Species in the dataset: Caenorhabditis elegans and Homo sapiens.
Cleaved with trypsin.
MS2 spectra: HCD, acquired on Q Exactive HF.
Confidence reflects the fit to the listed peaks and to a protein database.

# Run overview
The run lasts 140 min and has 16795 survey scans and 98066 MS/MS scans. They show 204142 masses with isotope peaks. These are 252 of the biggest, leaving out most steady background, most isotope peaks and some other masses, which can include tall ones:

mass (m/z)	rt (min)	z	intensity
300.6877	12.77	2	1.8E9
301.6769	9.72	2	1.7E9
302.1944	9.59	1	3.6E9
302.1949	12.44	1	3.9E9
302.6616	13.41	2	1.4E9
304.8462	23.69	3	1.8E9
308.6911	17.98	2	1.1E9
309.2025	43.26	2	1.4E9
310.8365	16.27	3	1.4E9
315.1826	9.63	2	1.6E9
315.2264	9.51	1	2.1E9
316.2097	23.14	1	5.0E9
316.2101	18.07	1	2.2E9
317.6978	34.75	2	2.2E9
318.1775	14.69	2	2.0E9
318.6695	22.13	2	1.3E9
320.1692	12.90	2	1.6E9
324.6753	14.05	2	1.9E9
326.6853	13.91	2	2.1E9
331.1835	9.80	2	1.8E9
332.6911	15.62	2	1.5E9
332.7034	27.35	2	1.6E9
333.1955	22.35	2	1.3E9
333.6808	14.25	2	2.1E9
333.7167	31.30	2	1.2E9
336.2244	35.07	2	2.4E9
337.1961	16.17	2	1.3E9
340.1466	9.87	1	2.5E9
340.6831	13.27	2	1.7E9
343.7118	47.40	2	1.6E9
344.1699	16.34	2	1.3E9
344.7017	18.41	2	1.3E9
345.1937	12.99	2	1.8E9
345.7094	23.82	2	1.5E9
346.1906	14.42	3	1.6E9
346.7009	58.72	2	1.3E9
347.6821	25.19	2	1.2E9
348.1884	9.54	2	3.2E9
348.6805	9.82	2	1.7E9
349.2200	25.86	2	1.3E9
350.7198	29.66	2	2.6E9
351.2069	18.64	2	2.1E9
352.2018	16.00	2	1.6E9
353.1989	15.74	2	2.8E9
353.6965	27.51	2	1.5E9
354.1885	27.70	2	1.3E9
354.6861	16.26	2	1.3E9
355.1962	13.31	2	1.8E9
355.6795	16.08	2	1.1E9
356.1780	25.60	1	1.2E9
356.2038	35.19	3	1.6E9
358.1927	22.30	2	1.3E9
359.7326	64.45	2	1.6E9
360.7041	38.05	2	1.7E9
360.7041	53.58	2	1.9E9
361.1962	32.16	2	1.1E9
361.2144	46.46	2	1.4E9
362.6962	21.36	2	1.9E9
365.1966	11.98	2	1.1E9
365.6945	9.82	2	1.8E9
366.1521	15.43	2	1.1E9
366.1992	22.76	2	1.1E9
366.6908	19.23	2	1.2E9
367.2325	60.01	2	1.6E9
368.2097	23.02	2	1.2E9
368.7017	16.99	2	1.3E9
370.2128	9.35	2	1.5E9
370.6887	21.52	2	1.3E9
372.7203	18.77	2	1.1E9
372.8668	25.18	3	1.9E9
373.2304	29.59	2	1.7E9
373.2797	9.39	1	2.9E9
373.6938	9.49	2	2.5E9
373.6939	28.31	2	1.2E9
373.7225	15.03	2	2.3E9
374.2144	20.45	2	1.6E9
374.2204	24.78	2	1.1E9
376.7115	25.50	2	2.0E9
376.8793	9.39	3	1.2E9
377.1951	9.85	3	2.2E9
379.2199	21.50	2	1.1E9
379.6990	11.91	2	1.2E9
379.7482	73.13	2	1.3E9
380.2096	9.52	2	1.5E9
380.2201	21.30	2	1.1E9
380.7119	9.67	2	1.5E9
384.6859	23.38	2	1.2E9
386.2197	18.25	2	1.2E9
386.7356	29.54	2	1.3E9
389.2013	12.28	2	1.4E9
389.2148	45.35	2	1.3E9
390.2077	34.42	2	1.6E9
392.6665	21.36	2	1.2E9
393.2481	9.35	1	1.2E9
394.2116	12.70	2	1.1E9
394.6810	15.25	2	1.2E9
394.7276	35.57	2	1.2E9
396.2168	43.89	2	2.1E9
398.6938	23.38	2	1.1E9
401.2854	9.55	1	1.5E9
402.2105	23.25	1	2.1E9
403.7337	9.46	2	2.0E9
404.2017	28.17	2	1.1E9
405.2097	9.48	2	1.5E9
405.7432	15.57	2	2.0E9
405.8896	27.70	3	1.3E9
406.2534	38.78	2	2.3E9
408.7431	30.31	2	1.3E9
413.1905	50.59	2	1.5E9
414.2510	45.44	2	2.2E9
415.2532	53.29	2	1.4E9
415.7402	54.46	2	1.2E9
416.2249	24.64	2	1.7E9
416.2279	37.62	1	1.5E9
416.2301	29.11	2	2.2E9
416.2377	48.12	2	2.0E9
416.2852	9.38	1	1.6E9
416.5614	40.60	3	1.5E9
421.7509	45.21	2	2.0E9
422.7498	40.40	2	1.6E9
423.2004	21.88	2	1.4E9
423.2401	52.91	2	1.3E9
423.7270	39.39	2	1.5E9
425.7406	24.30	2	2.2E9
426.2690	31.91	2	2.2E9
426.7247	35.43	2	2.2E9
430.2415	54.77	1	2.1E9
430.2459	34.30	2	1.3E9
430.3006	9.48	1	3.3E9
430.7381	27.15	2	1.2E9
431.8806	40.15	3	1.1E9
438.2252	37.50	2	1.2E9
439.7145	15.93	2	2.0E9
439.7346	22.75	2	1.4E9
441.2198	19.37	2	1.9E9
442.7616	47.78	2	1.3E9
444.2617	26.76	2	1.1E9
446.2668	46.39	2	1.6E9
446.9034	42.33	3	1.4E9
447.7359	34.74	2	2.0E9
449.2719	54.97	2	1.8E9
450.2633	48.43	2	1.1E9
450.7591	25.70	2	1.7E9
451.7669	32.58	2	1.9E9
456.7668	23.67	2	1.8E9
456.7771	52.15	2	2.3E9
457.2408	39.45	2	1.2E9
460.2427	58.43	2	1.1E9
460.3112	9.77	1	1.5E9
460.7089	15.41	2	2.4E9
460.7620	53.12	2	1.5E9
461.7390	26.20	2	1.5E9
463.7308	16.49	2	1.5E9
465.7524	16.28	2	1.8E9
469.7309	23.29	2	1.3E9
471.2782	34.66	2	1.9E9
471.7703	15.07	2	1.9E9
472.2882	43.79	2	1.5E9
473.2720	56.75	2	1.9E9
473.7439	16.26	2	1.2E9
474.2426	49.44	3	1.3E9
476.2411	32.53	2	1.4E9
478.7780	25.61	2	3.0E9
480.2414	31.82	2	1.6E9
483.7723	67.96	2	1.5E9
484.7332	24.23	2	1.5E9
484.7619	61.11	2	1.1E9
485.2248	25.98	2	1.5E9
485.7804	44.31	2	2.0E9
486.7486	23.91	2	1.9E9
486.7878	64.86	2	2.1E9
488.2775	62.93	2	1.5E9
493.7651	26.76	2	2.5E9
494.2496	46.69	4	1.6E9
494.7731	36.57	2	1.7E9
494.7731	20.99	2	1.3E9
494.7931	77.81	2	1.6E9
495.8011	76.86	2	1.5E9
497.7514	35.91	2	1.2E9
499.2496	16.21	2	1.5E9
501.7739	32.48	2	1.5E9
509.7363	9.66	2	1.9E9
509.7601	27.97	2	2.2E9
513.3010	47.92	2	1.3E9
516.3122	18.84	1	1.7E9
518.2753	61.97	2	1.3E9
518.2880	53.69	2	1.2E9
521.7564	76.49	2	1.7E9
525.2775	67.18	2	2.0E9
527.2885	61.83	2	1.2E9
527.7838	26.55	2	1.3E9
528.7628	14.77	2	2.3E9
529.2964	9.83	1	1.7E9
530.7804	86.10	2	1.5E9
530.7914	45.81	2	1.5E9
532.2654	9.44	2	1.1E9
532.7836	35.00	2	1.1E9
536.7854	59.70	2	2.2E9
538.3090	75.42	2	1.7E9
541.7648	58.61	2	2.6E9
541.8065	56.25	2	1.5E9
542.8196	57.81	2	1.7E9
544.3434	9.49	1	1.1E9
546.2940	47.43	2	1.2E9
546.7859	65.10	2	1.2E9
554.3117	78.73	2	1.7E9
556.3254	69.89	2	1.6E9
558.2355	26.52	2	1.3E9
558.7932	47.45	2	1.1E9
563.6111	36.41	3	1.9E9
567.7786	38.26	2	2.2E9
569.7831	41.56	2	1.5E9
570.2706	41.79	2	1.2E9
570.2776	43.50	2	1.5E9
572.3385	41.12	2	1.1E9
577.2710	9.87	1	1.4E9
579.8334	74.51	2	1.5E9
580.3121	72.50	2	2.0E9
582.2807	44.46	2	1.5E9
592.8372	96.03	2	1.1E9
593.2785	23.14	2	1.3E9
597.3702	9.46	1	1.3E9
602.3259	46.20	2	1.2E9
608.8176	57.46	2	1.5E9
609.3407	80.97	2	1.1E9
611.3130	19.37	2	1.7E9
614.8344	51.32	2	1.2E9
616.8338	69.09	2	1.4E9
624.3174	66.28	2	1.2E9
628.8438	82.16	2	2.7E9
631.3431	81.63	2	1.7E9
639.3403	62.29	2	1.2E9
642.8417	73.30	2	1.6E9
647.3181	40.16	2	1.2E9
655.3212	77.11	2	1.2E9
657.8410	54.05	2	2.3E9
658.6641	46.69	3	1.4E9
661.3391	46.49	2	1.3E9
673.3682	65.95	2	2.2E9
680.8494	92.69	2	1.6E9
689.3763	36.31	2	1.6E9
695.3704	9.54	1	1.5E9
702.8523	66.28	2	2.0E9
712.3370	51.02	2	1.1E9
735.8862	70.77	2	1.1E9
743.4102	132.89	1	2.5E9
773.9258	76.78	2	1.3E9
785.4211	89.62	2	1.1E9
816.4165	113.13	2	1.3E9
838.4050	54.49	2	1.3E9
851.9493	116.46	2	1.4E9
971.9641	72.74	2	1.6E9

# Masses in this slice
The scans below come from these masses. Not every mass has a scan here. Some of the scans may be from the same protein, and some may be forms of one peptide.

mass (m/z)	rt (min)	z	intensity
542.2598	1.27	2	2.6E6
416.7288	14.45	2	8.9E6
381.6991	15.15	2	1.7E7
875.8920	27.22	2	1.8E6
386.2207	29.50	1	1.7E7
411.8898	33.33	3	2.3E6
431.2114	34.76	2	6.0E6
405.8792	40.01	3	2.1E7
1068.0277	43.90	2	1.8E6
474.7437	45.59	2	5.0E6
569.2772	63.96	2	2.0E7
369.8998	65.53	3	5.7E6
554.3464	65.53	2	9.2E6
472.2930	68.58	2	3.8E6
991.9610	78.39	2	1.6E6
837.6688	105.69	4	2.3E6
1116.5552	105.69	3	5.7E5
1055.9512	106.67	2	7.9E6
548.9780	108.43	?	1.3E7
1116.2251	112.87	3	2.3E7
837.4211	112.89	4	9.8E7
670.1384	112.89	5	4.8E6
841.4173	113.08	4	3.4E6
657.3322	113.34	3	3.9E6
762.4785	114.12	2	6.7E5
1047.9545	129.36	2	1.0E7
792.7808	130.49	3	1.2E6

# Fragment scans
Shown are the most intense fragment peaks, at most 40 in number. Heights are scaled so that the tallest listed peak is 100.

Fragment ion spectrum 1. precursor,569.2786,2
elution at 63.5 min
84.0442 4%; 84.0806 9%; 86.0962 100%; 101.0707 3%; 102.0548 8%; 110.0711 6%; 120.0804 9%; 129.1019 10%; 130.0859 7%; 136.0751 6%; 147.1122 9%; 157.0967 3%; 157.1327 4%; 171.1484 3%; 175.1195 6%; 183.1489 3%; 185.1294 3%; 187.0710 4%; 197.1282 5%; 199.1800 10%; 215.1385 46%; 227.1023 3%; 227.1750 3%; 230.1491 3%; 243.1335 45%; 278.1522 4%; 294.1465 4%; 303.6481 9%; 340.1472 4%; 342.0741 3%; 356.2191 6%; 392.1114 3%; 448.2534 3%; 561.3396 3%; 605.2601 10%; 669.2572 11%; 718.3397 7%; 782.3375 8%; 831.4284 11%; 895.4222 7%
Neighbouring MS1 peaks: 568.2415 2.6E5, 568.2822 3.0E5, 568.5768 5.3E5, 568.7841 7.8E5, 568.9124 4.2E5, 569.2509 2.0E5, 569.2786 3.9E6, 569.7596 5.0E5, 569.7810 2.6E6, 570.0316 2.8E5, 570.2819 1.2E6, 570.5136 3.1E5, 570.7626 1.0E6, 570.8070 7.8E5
Annotation: 86.0962: Imm-L/I; 215.1385: a2; 243.1335: b2; 669.2572: y5; 831.4284: y7-CH4SO; 129.1019: y1-H2O; 605.2601: y5-CH4SO; 199.1800: internal-LI-CO; 147.1122: y1; 84.0806: Imm-K-NH3; 102.0548: Imm-E; 782.3375: y6; 130.0859: y1-NH3; 718.3397: y6-CH4SO; 895.4222: y7; 356.2191: b3; 278.1522: y2; 84.0442: Imm-E-H2O; 227.1750: internal-LI; 392.1114: internal-M(ox)DE
Possible peptides:
1. LELIM(ox)DEMK: favoured, 75%
2. LELIMDEM(ox)K: outside chance, 25%
Source protein: Pumilio homolog 3 (PUM3, Q15397, Homo sapiens)

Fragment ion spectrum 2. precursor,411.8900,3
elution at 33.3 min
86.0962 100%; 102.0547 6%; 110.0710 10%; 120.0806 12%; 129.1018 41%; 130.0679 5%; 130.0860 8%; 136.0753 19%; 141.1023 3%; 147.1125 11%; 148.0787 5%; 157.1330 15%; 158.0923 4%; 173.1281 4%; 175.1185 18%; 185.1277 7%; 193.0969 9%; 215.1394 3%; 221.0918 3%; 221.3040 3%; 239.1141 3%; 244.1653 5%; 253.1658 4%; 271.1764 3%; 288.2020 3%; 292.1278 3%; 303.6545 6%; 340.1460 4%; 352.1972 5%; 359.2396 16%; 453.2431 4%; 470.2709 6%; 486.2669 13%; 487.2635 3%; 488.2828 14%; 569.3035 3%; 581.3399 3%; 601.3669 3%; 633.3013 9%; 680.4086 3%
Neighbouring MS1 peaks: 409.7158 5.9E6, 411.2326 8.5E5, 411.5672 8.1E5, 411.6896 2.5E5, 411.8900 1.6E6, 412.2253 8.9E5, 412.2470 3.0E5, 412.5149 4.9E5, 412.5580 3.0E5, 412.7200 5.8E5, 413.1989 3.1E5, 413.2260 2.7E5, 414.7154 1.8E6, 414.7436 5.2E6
Annotation: 86.0962: Imm-L/I; 175.1185: y1; 359.2396: y3; 157.1330: internal-AI-CO; 488.2828: y4; 486.2669: b4; 633.3013: b5; 185.1277: internal-AI; 470.2709: y4-H2O; 102.0547: Imm-E; 158.0923: y1-NH3; 253.1658: b2-NH3; 271.1764: y2-NH3; 569.3035: b5-CH4SO; 288.2020: y2; 601.3669: y5
Possible peptides:
1. LRSEM(ox)IEAIR: secure, 99%
Source protein: Pumilio homolog 3 (PUM3, Q15397, Homo sapiens)

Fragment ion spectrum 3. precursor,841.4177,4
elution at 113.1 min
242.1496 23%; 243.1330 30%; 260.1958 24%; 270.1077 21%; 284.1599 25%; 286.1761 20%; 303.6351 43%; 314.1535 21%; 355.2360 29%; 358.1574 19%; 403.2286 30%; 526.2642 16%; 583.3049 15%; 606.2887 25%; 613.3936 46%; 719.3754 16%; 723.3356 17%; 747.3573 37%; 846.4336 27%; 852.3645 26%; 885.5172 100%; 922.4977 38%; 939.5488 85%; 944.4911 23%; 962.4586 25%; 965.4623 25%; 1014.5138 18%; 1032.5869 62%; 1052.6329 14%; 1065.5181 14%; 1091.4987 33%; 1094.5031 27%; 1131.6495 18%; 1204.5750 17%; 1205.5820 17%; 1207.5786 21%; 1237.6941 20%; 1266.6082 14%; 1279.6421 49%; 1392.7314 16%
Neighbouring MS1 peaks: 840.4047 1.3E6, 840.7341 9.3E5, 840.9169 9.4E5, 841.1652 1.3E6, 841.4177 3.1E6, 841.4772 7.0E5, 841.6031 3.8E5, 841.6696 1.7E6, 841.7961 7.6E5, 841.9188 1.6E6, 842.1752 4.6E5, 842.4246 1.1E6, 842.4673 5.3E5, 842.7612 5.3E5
Annotation: 1094.5031: y9; 852.3645: y7; 965.4623: y8; 260.1958: y2; 1207.5786: y10; 723.3356: y6; 719.3754: b20^3+
Possible peptides:
1. IVKP(ox)NGEKPDEFESGISQALLELEM(ox)NSDLK: outside chance, 15%
2. IVKPNGEKP(ox)DEFESGISQALLELEM(ox)NSDLK: outside chance, 15%
3. none of these: favoured, 70%
Source protein: Small ribosomal subunit protein eS7 (RPS7, P62081, Homo sapiens), if the peptide is right

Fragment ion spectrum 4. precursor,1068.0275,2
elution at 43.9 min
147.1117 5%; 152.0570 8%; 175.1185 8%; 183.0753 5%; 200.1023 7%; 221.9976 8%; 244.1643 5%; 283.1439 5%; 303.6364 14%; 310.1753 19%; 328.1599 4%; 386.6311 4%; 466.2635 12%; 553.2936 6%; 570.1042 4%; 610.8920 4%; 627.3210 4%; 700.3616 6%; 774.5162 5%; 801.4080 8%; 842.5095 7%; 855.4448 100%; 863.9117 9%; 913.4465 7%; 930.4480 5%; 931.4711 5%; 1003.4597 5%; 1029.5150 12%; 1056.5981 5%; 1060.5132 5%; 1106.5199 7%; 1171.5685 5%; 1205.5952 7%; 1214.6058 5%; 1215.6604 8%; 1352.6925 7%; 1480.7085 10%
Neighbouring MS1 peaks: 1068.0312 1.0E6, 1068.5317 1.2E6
Annotation: 310.1753: y2; 466.2635: y4; 1029.5150: y9; 863.9117: b15^2+; 801.4080: y7; 1106.5199: b9; 1205.5952: b10; 200.1023: b2; 913.4465: b16^2+; 553.2936: y5; 700.3616: y6; 183.0753: b2-NH3; 930.4480: y8; 147.1117: y1; 328.1599: b3
Possible peptides:
1. AQQNNVEHK(cam)VETFSGVYK: uncertain, 55%
2. AQQNNVEH(cam)KVETFSGVYK: outside chance, 15%
3. none of these: outside chance, 30%
Source protein: Small ribosomal subunit protein eS7 (RPS7, P62081, Homo sapiens), if the peptide is right

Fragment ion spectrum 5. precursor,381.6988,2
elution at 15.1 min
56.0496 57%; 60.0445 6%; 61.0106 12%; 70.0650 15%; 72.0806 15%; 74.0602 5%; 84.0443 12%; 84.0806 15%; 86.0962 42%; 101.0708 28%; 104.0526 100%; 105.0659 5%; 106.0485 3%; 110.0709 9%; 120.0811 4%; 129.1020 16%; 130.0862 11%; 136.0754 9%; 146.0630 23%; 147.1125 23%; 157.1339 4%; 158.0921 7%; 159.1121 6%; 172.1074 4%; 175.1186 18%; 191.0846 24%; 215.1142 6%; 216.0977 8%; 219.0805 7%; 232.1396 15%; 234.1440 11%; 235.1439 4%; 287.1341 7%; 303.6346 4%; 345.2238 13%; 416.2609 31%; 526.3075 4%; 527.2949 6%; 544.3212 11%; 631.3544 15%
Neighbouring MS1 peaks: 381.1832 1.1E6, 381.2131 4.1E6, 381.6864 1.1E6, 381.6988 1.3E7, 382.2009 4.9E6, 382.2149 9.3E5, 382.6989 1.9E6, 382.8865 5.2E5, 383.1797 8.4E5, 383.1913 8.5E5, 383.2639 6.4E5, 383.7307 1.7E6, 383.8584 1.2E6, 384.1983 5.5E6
Annotation: 104.0526: Imm-M; 86.0962: Imm-L/I; 416.2609: y4; 101.0708: Imm-Q; 191.0846: a2; 175.1186: y1; 232.1396: y2; 631.3544: y6; 345.2238: y3; 84.0443: Imm-Q-NH3; 544.3212: y5; 216.0977: internal-SQ; 287.1341: internal-SQA; 219.0805: b2; 158.0921: y1-NH3; 60.0445: Imm-S; 215.1142: y2-NH3; 527.2949: y5-NH3
Possible peptides:
1. MSQALGR: secure, 99%
Source protein: ATP-binding cassette sub-family D member 3 (ABCD3, P28288, Homo sapiens)

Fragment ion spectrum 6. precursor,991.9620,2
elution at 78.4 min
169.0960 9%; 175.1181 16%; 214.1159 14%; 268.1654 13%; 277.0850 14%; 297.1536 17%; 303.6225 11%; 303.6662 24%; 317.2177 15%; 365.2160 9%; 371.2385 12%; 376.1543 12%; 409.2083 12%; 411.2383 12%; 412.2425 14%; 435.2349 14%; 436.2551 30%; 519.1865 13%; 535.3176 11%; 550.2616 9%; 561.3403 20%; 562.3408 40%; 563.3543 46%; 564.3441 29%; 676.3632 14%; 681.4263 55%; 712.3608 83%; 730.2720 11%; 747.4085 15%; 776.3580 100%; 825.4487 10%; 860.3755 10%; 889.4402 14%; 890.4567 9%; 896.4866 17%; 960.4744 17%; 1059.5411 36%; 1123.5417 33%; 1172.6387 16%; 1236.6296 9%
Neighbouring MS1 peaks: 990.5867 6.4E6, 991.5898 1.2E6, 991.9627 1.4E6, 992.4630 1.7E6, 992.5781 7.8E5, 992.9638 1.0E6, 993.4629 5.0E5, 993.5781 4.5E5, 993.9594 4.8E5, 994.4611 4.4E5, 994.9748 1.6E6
Annotation: 776.3580: y6; 712.3608: y6-CH4SO; 1059.5411: y9-CH4SO; 1123.5417: y9; 960.4744: y8; 175.1181: y1; 889.4402: y7; 435.2349: y3; 519.1865: internal-M(ox)ENQ; 376.1543: b3; 371.2385: y3-CH4SO; 730.2720: b6-NH3; 860.3755: b7; 1236.6296: y10; 550.2616: y4
Possible peptides:
1. VEM(ox)ENQIYAIPEDIM(ox)R: secure, 99%
Source protein: Hexokinase-2 (HK2, P52789, Homo sapiens)

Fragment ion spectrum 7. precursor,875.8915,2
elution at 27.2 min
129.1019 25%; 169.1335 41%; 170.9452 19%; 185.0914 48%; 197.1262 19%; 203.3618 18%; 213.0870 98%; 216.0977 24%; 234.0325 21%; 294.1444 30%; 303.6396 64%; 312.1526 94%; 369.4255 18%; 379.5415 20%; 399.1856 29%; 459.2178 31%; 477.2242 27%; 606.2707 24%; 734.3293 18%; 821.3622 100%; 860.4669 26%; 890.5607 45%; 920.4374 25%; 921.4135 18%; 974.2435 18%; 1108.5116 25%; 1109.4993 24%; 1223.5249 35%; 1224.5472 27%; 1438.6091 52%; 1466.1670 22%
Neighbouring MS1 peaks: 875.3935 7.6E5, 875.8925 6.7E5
Annotation: 821.3622: y7; 213.0870: b2; 312.1526: b3; 1438.6091: y13; 185.0914: a2; 169.1335: internal-PV-CO; 1223.5249: y11; 459.2178: y4-H2O; 294.1444: b3-H2O; 399.1856: b4; 477.2242: y4; 1108.5116: y10; 920.4374: y8; 129.1019: y1-H2O; 606.2707: y5; 216.0977: internal-SQ; 197.1262: internal-PV; 734.3293: y6
Possible peptides:
1. DPVSQDSTVSQEENSK via the M+1 peak: secure, 99%
Source protein: Zinc finger protein 483 (ZNF483, Q8TF39, Homo sapiens)

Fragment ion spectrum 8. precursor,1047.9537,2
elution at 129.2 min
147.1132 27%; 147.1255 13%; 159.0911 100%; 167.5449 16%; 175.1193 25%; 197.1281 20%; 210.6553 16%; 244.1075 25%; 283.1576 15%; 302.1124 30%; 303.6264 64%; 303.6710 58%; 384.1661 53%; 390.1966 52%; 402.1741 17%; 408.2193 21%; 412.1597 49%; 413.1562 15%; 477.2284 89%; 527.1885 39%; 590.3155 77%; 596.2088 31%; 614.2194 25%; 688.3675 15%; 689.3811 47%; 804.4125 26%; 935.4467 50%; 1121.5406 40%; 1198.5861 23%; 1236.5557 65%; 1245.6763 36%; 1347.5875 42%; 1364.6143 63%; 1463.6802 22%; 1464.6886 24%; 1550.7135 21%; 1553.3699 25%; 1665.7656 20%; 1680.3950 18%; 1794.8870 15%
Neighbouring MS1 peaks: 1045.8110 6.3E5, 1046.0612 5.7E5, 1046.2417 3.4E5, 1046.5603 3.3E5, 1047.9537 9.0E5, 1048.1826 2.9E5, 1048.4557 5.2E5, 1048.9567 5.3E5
Annotation: 159.0911: Imm-W; 477.2284: y5; 590.3155: y6; 1236.5557: y11; 1364.6143: y12; 390.1966: y4; 935.4467: y9; 412.1597: b4-H2O; 689.3811: y7; 1347.5875: y12-NH3; 1121.5406: y10; 527.1885: b5-H2O; 302.1124: internal-WD; 147.1132: y1; 804.4125: y8; 614.2194: b6-H2O; 244.1075: internal-GW; 1464.6886: y13 isotope; 1463.6802: y13; 1550.7135: y14; 1665.7656: y15
Possible peptides:
1. EGGWDSVQDWMDVLSGGEK: secure, 99%
Source protein: ATP-binding cassette sub-family D member 3 (ABCD3, P28288, Homo sapiens)

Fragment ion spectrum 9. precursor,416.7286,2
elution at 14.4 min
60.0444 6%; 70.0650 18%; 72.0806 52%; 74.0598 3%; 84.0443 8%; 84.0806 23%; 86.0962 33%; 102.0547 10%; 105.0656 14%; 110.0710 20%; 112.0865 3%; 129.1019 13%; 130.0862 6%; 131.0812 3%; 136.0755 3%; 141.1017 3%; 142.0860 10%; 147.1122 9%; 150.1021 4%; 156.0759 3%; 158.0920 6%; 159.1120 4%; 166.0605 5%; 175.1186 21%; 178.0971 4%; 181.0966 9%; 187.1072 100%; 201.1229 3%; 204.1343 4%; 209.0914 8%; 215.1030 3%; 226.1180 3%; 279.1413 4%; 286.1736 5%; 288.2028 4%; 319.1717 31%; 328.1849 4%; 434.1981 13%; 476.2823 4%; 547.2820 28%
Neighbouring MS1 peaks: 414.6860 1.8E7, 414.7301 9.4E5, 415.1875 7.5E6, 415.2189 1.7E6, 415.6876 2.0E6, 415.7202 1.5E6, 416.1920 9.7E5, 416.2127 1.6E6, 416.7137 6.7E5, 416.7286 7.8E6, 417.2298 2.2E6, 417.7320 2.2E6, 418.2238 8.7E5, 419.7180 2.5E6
Annotation: 72.0806: Imm-V; 86.0962: Imm-L/I; 319.1717: y3; 547.2820: y5; 175.1186: y1; 434.1981: y4; 209.0914: y4-NH3^2+; 60.0444: Imm-S; 158.0920: y1-NH3; 286.1736: b2; 112.0865: Imm-R-NH3
Possible peptides:
1. VK(cm)LDGSR: favoured, 65%
2. none of these: outside chance, 35%
Source protein: Small ribosomal subunit protein eS7 (RPS7, P62081, Homo sapiens), if the peptide is right

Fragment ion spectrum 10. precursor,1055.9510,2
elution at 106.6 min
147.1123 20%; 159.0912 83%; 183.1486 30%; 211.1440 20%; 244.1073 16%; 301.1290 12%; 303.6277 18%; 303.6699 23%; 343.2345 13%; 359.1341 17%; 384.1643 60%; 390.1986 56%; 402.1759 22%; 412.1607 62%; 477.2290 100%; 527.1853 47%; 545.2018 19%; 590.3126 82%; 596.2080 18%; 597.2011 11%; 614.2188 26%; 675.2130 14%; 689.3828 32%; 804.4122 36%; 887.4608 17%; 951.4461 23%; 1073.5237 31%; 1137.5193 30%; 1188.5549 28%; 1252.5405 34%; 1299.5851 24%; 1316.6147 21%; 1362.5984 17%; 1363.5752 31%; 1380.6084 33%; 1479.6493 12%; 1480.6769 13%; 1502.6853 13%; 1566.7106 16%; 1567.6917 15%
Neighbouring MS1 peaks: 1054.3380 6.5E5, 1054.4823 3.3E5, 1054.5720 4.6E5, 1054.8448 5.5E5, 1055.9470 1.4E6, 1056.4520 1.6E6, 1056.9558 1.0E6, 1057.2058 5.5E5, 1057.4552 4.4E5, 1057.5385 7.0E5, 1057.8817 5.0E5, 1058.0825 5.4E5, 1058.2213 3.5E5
Against scan 8, this peptide measures about 15.99 Da heavier. Shared peaks include that scan's y1, y4, y5, y6, y7 and y8. Moved by the same mass: that scan's y9 to 951.4461, y10 to 1137.5193, y11 to 1252.5405, y12 to 1380.6084, y14 to 1566.7106.
Annotation: 477.2290: y5; 159.0912: Imm-W; 590.3126: y6; 412.1607: b4-H2O; 390.1986: y4; 527.1853: b5-H2O; 804.4122: y8; 1252.5405: y11; 1380.6084: y12; 689.3828: y7; 1363.5752: y12-NH3; 1073.5237: y10-CH4SO; 1137.5193: y10; 1188.5549: y11-CH4SO; 614.2188: b6-H2O; 951.4461: y9; 1316.6147: y12-CH4SO; 147.1123: y1; 545.2018: b5; 1362.5984: y12-H2O; 359.1341: internal-GWD; 1566.7106: y14; 244.1073: internal-GW; 301.1290: internal-GGW
Possible peptides:
1. EGGWDSVQDWM(ox)DVLSGGEK: secure, 99%
Source protein: ATP-binding cassette sub-family D member 3 (ABCD3, P28288, Homo sapiens)

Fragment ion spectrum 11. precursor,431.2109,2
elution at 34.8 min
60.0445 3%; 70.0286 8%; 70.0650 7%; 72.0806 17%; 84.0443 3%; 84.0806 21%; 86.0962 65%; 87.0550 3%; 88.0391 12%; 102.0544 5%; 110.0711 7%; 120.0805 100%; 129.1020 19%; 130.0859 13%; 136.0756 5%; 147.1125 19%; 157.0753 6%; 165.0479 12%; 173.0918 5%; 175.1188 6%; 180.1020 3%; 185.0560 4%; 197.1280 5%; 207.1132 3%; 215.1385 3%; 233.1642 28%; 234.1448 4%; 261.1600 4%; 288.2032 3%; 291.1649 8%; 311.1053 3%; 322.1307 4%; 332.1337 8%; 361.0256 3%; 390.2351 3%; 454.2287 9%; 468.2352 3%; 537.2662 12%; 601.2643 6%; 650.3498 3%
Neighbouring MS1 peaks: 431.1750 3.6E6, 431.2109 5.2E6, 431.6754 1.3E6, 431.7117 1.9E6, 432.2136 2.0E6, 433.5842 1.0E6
Annotation: 120.0805: Imm-F; 86.0962: Imm-L/I; 233.1642: a2; 84.0806: Imm-K-NH3; 147.1125: y1; 129.1020: y1-H2O; 130.0859: y1-NH3; 537.2662: y5-CH4SO; 454.2287: y4; 291.1649: y3; 601.2643: y5; 136.0756: Imm-Y; 261.1600: b2; 234.1448: y2; 650.3498: y6-CH4SO; 311.1053: internal-M(ox)Y; 60.0445: Imm-S
Possible peptides:
1. FLM(ox)YGSK: secure, 99%
Source protein: Pumilio homolog 3 (PUM3, Q15397, Homo sapiens)

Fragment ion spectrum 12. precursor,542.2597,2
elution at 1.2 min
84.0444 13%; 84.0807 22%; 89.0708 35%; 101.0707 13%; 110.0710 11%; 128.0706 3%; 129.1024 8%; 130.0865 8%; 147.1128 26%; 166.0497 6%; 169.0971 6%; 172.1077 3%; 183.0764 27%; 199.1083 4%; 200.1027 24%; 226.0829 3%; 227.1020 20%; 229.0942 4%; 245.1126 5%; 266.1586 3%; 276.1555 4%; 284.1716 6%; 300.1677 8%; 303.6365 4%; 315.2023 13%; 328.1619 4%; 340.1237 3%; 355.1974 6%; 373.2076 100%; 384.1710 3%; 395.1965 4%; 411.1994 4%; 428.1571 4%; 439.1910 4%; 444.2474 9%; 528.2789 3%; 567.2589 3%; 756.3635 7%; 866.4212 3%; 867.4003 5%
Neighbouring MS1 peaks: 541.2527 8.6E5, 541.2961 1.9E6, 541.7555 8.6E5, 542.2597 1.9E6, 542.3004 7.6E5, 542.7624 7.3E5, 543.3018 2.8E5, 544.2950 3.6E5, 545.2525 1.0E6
Annotation: 183.0764: b2-NH3; 147.1128: y1; 200.1027: b2; 84.0807: Imm-K-NH3; 84.0444: Imm-E-H2O; 101.0707: Imm-Q; 110.0710: Imm-H; 129.1024: y1-H2O; 300.1677: y2; 130.0865: y1-NH3; 756.3635: y6; 867.4003: y7-NH3; 411.1994: y3-H2O; 328.1619: b3; 528.2789: y4; 172.1077: a2
Possible peptides:
1. AQQNNVEH(ox)K: favoured, 65%
2. none of these: outside chance, 35%
Source protein: Small ribosomal subunit protein eS7 (RPS7, P62081, Homo sapiens), if the peptide is right

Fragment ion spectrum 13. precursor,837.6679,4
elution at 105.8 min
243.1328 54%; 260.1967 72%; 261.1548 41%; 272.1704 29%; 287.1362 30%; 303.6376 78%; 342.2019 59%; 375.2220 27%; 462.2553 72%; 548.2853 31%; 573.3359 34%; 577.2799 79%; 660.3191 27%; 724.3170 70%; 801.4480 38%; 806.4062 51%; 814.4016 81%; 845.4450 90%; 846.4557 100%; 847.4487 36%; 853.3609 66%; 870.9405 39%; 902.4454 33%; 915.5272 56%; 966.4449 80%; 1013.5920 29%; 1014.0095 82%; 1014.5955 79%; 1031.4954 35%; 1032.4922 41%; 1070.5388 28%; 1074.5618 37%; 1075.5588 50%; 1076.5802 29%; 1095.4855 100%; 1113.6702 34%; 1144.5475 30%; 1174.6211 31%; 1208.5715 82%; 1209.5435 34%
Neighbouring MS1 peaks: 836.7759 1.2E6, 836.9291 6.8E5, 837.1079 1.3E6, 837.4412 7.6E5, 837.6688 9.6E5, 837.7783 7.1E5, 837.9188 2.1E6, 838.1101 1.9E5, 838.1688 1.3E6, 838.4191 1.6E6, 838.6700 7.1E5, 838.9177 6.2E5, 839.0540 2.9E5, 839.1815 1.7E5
Annotation: 1095.4855: y9; 1208.5715: y10; 1014.0095: b19^2+; 814.4016: b15^2+; 966.4449: y8; 577.2799: y5; 462.2553: y4; 260.1967: y2; 724.3170: y6; 853.3609: y7; 243.1328: internal-LE; 870.9405: b16^2+; 902.4454: y8-CH4SO; 287.1362: internal-SQA; 1070.5388: b20^2+; 660.3191: y6-CH4SO; 375.2220: y3
Possible peptides:
1. IVKPNGEKPDEFESGISQALLELEM(ox)N(deam)SDLK: probable, 90%
Source protein: Small ribosomal subunit protein eS7 (RPS7, P62081, Homo sapiens)

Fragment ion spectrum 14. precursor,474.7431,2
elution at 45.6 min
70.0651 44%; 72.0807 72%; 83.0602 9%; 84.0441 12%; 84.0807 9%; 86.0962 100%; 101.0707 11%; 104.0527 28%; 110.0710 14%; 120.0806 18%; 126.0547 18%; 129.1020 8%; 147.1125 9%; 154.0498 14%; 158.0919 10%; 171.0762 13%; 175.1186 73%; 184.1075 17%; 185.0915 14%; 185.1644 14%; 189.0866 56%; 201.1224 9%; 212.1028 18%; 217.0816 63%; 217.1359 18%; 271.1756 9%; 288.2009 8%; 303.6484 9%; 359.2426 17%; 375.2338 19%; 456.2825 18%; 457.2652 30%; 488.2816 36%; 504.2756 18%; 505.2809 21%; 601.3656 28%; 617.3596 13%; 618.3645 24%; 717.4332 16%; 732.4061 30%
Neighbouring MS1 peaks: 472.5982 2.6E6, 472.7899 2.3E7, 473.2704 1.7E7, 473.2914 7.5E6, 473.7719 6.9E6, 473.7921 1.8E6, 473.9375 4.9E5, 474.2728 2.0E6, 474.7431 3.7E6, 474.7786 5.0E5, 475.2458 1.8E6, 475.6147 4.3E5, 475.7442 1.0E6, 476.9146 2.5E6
Against scan 2, the neutral mass is about 285.18 Da lighter. Shared peaks include scan 2's y1, y2, y3, y4 and y5.
Annotation: 86.0962: Imm-L/I; 175.1186: y1; 217.0816: b2; 189.0866: a2; 488.2816: y4; 732.4061: y6; 601.3656: y5; 104.0527: Imm-M; 359.2426: y3; 84.0441: Imm-E-H2O; 158.0919: y1-NH3; 271.1756: y2-NH3; 288.2009: y2
Possible peptides:
1. SEMIEAIR: secure, 99%
Source protein: Pumilio homolog 3 (PUM3, Q15397, Homo sapiens)

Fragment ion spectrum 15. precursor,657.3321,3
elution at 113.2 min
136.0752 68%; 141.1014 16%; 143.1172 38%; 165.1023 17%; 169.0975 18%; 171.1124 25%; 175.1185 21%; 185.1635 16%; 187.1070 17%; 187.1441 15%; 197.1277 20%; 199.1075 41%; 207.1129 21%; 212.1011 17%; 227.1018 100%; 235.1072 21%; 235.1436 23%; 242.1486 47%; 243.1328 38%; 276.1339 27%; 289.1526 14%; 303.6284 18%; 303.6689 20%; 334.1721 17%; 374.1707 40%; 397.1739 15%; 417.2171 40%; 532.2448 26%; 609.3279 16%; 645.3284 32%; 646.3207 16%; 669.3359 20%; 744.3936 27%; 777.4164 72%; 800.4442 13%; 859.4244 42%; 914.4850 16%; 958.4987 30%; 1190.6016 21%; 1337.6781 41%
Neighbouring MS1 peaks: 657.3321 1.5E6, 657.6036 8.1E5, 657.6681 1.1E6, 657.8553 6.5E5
Annotation: 242.1486: y2-H2O; 1337.6781: b11; 243.1328: y2-NH3; 1190.6016: b10; 669.3359: b11^2+; 914.4850: b8; 800.4442: b7
Possible peptides:
1. K(cm)LTGKDVNFEFPEFQL: uncertain, 40%
2. none of these: uncertain, 60%
Source protein: Small ribosomal subunit protein eS7 (RPS7, P62081, Homo sapiens), if the peptide is right

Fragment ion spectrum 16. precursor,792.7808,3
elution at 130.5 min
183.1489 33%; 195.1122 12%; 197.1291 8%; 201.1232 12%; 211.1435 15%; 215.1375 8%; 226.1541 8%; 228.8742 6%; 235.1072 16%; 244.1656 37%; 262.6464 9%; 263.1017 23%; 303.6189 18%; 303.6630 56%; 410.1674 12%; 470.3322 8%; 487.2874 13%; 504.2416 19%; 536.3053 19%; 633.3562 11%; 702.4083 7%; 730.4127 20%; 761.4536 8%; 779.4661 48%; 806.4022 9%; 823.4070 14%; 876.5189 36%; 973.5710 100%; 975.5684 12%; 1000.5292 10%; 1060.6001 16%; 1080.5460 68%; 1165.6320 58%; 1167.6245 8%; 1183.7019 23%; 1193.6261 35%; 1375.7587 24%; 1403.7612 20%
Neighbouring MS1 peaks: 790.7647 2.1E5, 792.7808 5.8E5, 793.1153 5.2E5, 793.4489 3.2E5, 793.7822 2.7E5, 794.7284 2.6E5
Annotation: 973.5710: y9; 1080.5460: b10; 1165.6320: a11; 779.4661: y7; 244.1656: y2; 876.5189: y8; 1193.6261: b11; 183.1489: internal-IP-CO; 1183.7019: y11; 263.1017: internal-DF; 1403.7612: b13; 504.2416: internal-PPPPD; 536.3053: internal-PPDLL; 235.1072: internal-DF-CO; 211.1435: internal-IP; 823.4070: b7; 487.2874: y9^2+; 201.1232: internal-SI; 410.1674: internal-DFF; 195.1122: internal-PP; 633.3562: internal-PPPDLL; 761.4536: y7-H2O; 226.1541: y2-H2O; 470.3322: y4
Possible peptides:
1. LRDFFGSISGIPLPPPPDLLPK: probable, 90%
Source protein: Beta-galactosidase-1-like protein 2 (GLB1L2, Q8IW92, Homo sapiens)

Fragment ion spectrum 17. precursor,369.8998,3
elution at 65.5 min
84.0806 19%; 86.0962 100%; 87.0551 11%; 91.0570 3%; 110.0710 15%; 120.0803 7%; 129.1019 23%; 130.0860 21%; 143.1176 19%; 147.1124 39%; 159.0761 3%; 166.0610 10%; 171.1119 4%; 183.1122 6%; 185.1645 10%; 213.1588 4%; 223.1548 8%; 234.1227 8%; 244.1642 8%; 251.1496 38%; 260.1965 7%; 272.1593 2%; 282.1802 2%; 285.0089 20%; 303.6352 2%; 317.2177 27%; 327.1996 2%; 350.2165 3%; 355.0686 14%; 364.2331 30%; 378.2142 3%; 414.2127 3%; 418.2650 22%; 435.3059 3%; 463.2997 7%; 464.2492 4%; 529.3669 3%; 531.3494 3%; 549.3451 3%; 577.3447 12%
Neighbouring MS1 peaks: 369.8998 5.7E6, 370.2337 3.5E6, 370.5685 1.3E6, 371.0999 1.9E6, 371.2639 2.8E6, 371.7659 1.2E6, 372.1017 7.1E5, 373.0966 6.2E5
Annotation: 86.0962: Imm-L/I; 147.1124: y1; 251.1496: b2; 364.2331: b3; 317.2177: y3; 129.1019: y1-H2O; 418.2650: y4; 130.0860: y1-NH3; 84.0806: Imm-K-NH3; 143.1176: internal-GL-CO; 110.0710: Imm-H; 577.3447: b5; 87.0551: Imm-N; 185.1645: internal-LV-CO; 223.1548: a2; 260.1965: y2; 463.2997: b4; 213.1588: internal-LV; 171.1119: internal-GL; 531.3494: y5; 159.0761: internal-TG; 435.3059: a4; 350.2165: internal-HLV; 327.1996: internal-LVN; 272.1593: internal-LTG
Possible peptides:
1. IHLVNLTGLK: secure, 99%
Source protein: DNA-directed RNA polymerase, mitochondrial (POLRMT, O00411, Homo sapiens)

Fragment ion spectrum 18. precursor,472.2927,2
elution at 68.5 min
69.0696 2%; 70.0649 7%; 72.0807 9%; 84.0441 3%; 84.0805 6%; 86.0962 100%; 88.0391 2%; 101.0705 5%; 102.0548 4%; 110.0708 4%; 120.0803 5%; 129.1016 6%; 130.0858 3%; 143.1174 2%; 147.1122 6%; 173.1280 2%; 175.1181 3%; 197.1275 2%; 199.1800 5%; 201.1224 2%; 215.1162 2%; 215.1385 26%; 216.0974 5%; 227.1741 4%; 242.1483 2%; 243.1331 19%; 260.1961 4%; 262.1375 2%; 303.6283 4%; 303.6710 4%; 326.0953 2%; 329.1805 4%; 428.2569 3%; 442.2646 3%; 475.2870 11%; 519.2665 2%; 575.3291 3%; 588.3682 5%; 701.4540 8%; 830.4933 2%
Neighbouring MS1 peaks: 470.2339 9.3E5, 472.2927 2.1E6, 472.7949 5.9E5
Annotation: 86.0962: Imm-L/I; 215.1385: a2; 243.1331: b2; 475.2870: y4; 701.4540: y6; 129.1016: y1-H2O; 84.0805: Imm-K-NH3; 147.1122: y1; 588.3682: y5; 216.0974: internal-SQ; 101.0705: Imm-Q; 199.1800: internal-LI-CO; 102.0548: Imm-E; 260.1961: y2; 227.1741: internal-LI; 329.1805: internal-ISQ; 84.0441: Imm-E-H2O; 442.2646: internal-LISQ; 130.0858: y1-NH3; 830.4933: y7; 201.1224: internal-IS; 173.1280: internal-IS-CO; 242.1483: internal-QL
Possible peptides:
1. LELISQLK: secure, 98%
Source protein: Zinc finger protein 483 (ZNF483, Q8TF39, Homo sapiens) (or a close relative)

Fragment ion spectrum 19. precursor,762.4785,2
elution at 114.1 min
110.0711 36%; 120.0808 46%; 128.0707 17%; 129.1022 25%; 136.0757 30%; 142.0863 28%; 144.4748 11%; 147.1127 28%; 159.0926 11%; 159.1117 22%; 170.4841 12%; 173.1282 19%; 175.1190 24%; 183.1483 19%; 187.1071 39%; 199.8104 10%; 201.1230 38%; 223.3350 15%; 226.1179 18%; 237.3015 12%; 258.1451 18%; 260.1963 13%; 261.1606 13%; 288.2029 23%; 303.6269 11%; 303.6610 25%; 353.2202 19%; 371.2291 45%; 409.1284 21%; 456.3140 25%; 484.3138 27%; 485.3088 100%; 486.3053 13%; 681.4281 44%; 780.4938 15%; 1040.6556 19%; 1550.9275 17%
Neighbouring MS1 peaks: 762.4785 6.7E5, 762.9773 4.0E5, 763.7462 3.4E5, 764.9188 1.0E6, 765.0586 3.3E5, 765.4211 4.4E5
Annotation: 485.3088: y4; 120.0808: Imm-F; 371.2291: b3; 681.4281: y6; 147.1127: y1; 484.3138: b4; 129.1022: y1-H2O; 159.1117: a1; 1040.6556: y9; 353.2202: b3-H2O; 258.1451: b2; 226.1179: internal-PQ; 780.4938: y7; 260.1963: y2; 261.1606: internal-IF
Possible peptides:
1. K(cm)AIIIFVPVPQLK: favoured, 75%
2. none of these: outside chance, 25%
Source protein: Small ribosomal subunit protein eS7 (RPS7, P62081, Homo sapiens), if the peptide is right

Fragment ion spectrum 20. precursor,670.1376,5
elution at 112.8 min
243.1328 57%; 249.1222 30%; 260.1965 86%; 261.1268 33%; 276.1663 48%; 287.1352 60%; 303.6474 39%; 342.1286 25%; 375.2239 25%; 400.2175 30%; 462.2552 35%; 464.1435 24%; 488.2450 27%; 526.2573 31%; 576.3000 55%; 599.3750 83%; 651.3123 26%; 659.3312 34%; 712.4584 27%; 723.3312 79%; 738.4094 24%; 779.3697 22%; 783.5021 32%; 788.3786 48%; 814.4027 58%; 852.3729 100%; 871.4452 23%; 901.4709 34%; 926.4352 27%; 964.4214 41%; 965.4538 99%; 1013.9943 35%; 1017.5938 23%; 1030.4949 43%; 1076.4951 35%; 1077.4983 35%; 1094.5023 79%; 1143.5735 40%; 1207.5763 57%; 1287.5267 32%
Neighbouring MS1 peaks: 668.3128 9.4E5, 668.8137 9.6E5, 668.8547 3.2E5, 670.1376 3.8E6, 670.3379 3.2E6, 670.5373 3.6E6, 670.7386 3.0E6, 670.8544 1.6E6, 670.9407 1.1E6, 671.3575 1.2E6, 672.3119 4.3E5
Compared with scan 13, the neutral mass is about 0.99 Da lighter. Recurring here: that scan's b15^2+, b19^2+, y2, y3 and y4. Moved by the same mass: scan 13's y5 to 576.3000, y6 to 723.3312, y7 to 852.3729, y8 to 965.4538, y9 to 1094.5023.
Annotation: 852.3729: y7; 965.4538: y8; 260.1965: y2; 723.3312: y6; 1094.5023: y9; 287.1352: internal-SQA; 814.4027: b15^2+; 1207.5763: y10; 243.1328: internal-LE; 576.3000: y5; 788.3786: y7-CH4SO; 462.2552: y4; 1077.4983: y9-H2O isotope; 1013.9943: b19^2+; 1076.4951: y9-H2O; 659.3312: y6-CH4SO; 526.2573: internal-PNGEK; 400.2175: internal-ISQA; 375.2239: y3; 342.1286: internal-PDE; 464.1435: internal-M(ox)NSD; 738.4094: b7
Possible peptides:
1. IVKPNGEKPDEFESGISQALLELEM(ox)NSDLK: probable, 90%
Source protein: Small ribosomal subunit protein eS7 (RPS7, P62081, Homo sapiens)

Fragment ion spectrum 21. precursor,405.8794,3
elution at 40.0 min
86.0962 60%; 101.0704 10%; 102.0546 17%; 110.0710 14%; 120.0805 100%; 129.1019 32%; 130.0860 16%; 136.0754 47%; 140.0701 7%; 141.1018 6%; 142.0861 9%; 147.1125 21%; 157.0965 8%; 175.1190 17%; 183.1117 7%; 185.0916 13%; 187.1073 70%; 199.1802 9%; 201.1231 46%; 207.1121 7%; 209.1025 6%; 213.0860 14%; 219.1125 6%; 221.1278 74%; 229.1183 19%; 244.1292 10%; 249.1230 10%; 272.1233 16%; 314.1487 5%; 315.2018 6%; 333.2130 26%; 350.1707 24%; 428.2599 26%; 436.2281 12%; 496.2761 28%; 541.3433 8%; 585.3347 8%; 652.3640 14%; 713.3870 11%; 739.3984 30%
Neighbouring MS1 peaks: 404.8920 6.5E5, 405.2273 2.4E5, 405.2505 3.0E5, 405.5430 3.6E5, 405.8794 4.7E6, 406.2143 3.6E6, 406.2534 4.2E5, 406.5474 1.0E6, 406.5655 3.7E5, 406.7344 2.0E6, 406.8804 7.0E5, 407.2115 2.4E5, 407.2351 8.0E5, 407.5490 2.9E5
Annotation: 120.0805: Imm-F; 136.0754: Imm-Y; 201.1231: a2; 129.1019: y1-H2O; 739.3984: y6; 496.2761: y3; 333.2130: y2; 147.1125: y1; 229.1183: b2; 102.0546: Imm-E; 130.0860: y1-NH3; 652.3640: y5; 244.1292: internal-SGV; 315.2018: y2-H2O
Possible peptides:
1. VETFSGVYK(cm)K: favoured, 75%
2. none of these: outside chance, 25%
Source protein: Small ribosomal subunit protein eS7 (RPS7, P62081, Homo sapiens), if the peptide is right

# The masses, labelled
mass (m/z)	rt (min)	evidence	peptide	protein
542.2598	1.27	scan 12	AQQNNVEH(ox)K (uncertain)	RPS7, if the peptide is right
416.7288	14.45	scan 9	VK(cm)LDGSR (uncertain)	RPS7, if the peptide is right
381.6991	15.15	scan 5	MSQALGR	ABCD3
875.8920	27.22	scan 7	DPVSQDSTVSQEENSK via the M+1 peak	ZNF483
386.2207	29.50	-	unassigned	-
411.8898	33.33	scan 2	LRSEM(ox)IEAIR	PUM3
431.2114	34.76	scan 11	FLM(ox)YGSK	PUM3
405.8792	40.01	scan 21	VETFSGVYK(cm)K (uncertain)	RPS7, if the peptide is right
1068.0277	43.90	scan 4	AQQNNVEHK(cam)VETFSGVYK (uncertain)	RPS7, if the peptide is right
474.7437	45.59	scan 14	SEMIEAIR	PUM3
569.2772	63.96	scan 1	LELIM(ox)DEMK (site uncertain)	PUM3
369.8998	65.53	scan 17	IHLVNLTGLK	POLRMT
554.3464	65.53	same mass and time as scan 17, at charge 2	IHLVNLTGLK	POLRMT
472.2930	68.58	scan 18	LELISQLK	ZNF483 (or a close relative)
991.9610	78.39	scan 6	VEM(ox)ENQIYAIPEDIM(ox)R	HK2
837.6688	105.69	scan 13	IVKPNGEKPDEFESGISQALLELEM(ox)N(deam)SDLK	RPS7
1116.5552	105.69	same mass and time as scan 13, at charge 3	IVKPNGEKPDEFESGISQALLELEM(ox)N(deam)SDLK	RPS7
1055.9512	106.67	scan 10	EGGWDSVQDWM(ox)DVLSGGEK	ABCD3
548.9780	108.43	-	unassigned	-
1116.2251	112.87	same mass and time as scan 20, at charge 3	IVKPNGEKPDEFESGISQALLELEM(ox)NSDLK	RPS7
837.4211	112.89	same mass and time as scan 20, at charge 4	IVKPNGEKPDEFESGISQALLELEM(ox)NSDLK	RPS7
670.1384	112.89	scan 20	IVKPNGEKPDEFESGISQALLELEM(ox)NSDLK	RPS7
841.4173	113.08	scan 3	IVKP(ox)NGEKPDEFESGISQALLELEM(ox)NSDLK (only a guess)	RPS7, if the peptide is right
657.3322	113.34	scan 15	K(cm)LTGKDVNFEFPEFQL (only a guess)	RPS7, if the peptide is right
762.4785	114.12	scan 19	K(cm)AIIIFVPVPQLK (uncertain)	RPS7, if the peptide is right
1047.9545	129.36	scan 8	EGGWDSVQDWMDVLSGGEK	ABCD3
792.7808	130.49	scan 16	LRDFFGSISGIPLPPPPDLLPK	GLB1L2

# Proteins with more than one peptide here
- Scans 1, 2, 11 and 14: 4 peptides of Pumilio homolog 3 (PUM3, Q15397, Homo sapiens). These scans cover residues 222-228, 302-310 and 343-352 of its 648 residues.
- Scans 5, 8 and 10: 2 peptides of ATP-binding cassette sub-family D member 3 (ABCD3, P28288, Homo sapiens). These scans cover residues 367-373 and 558-576 of its 659 residues.
- Scans 7 and 18: 2 peptides of Zinc finger protein 483 (ZNF483, Q8TF39, Homo sapiens). These scans cover residues 138-153 and 216-223 of its 744 residues. 1 of the peptides could also come from a close relative.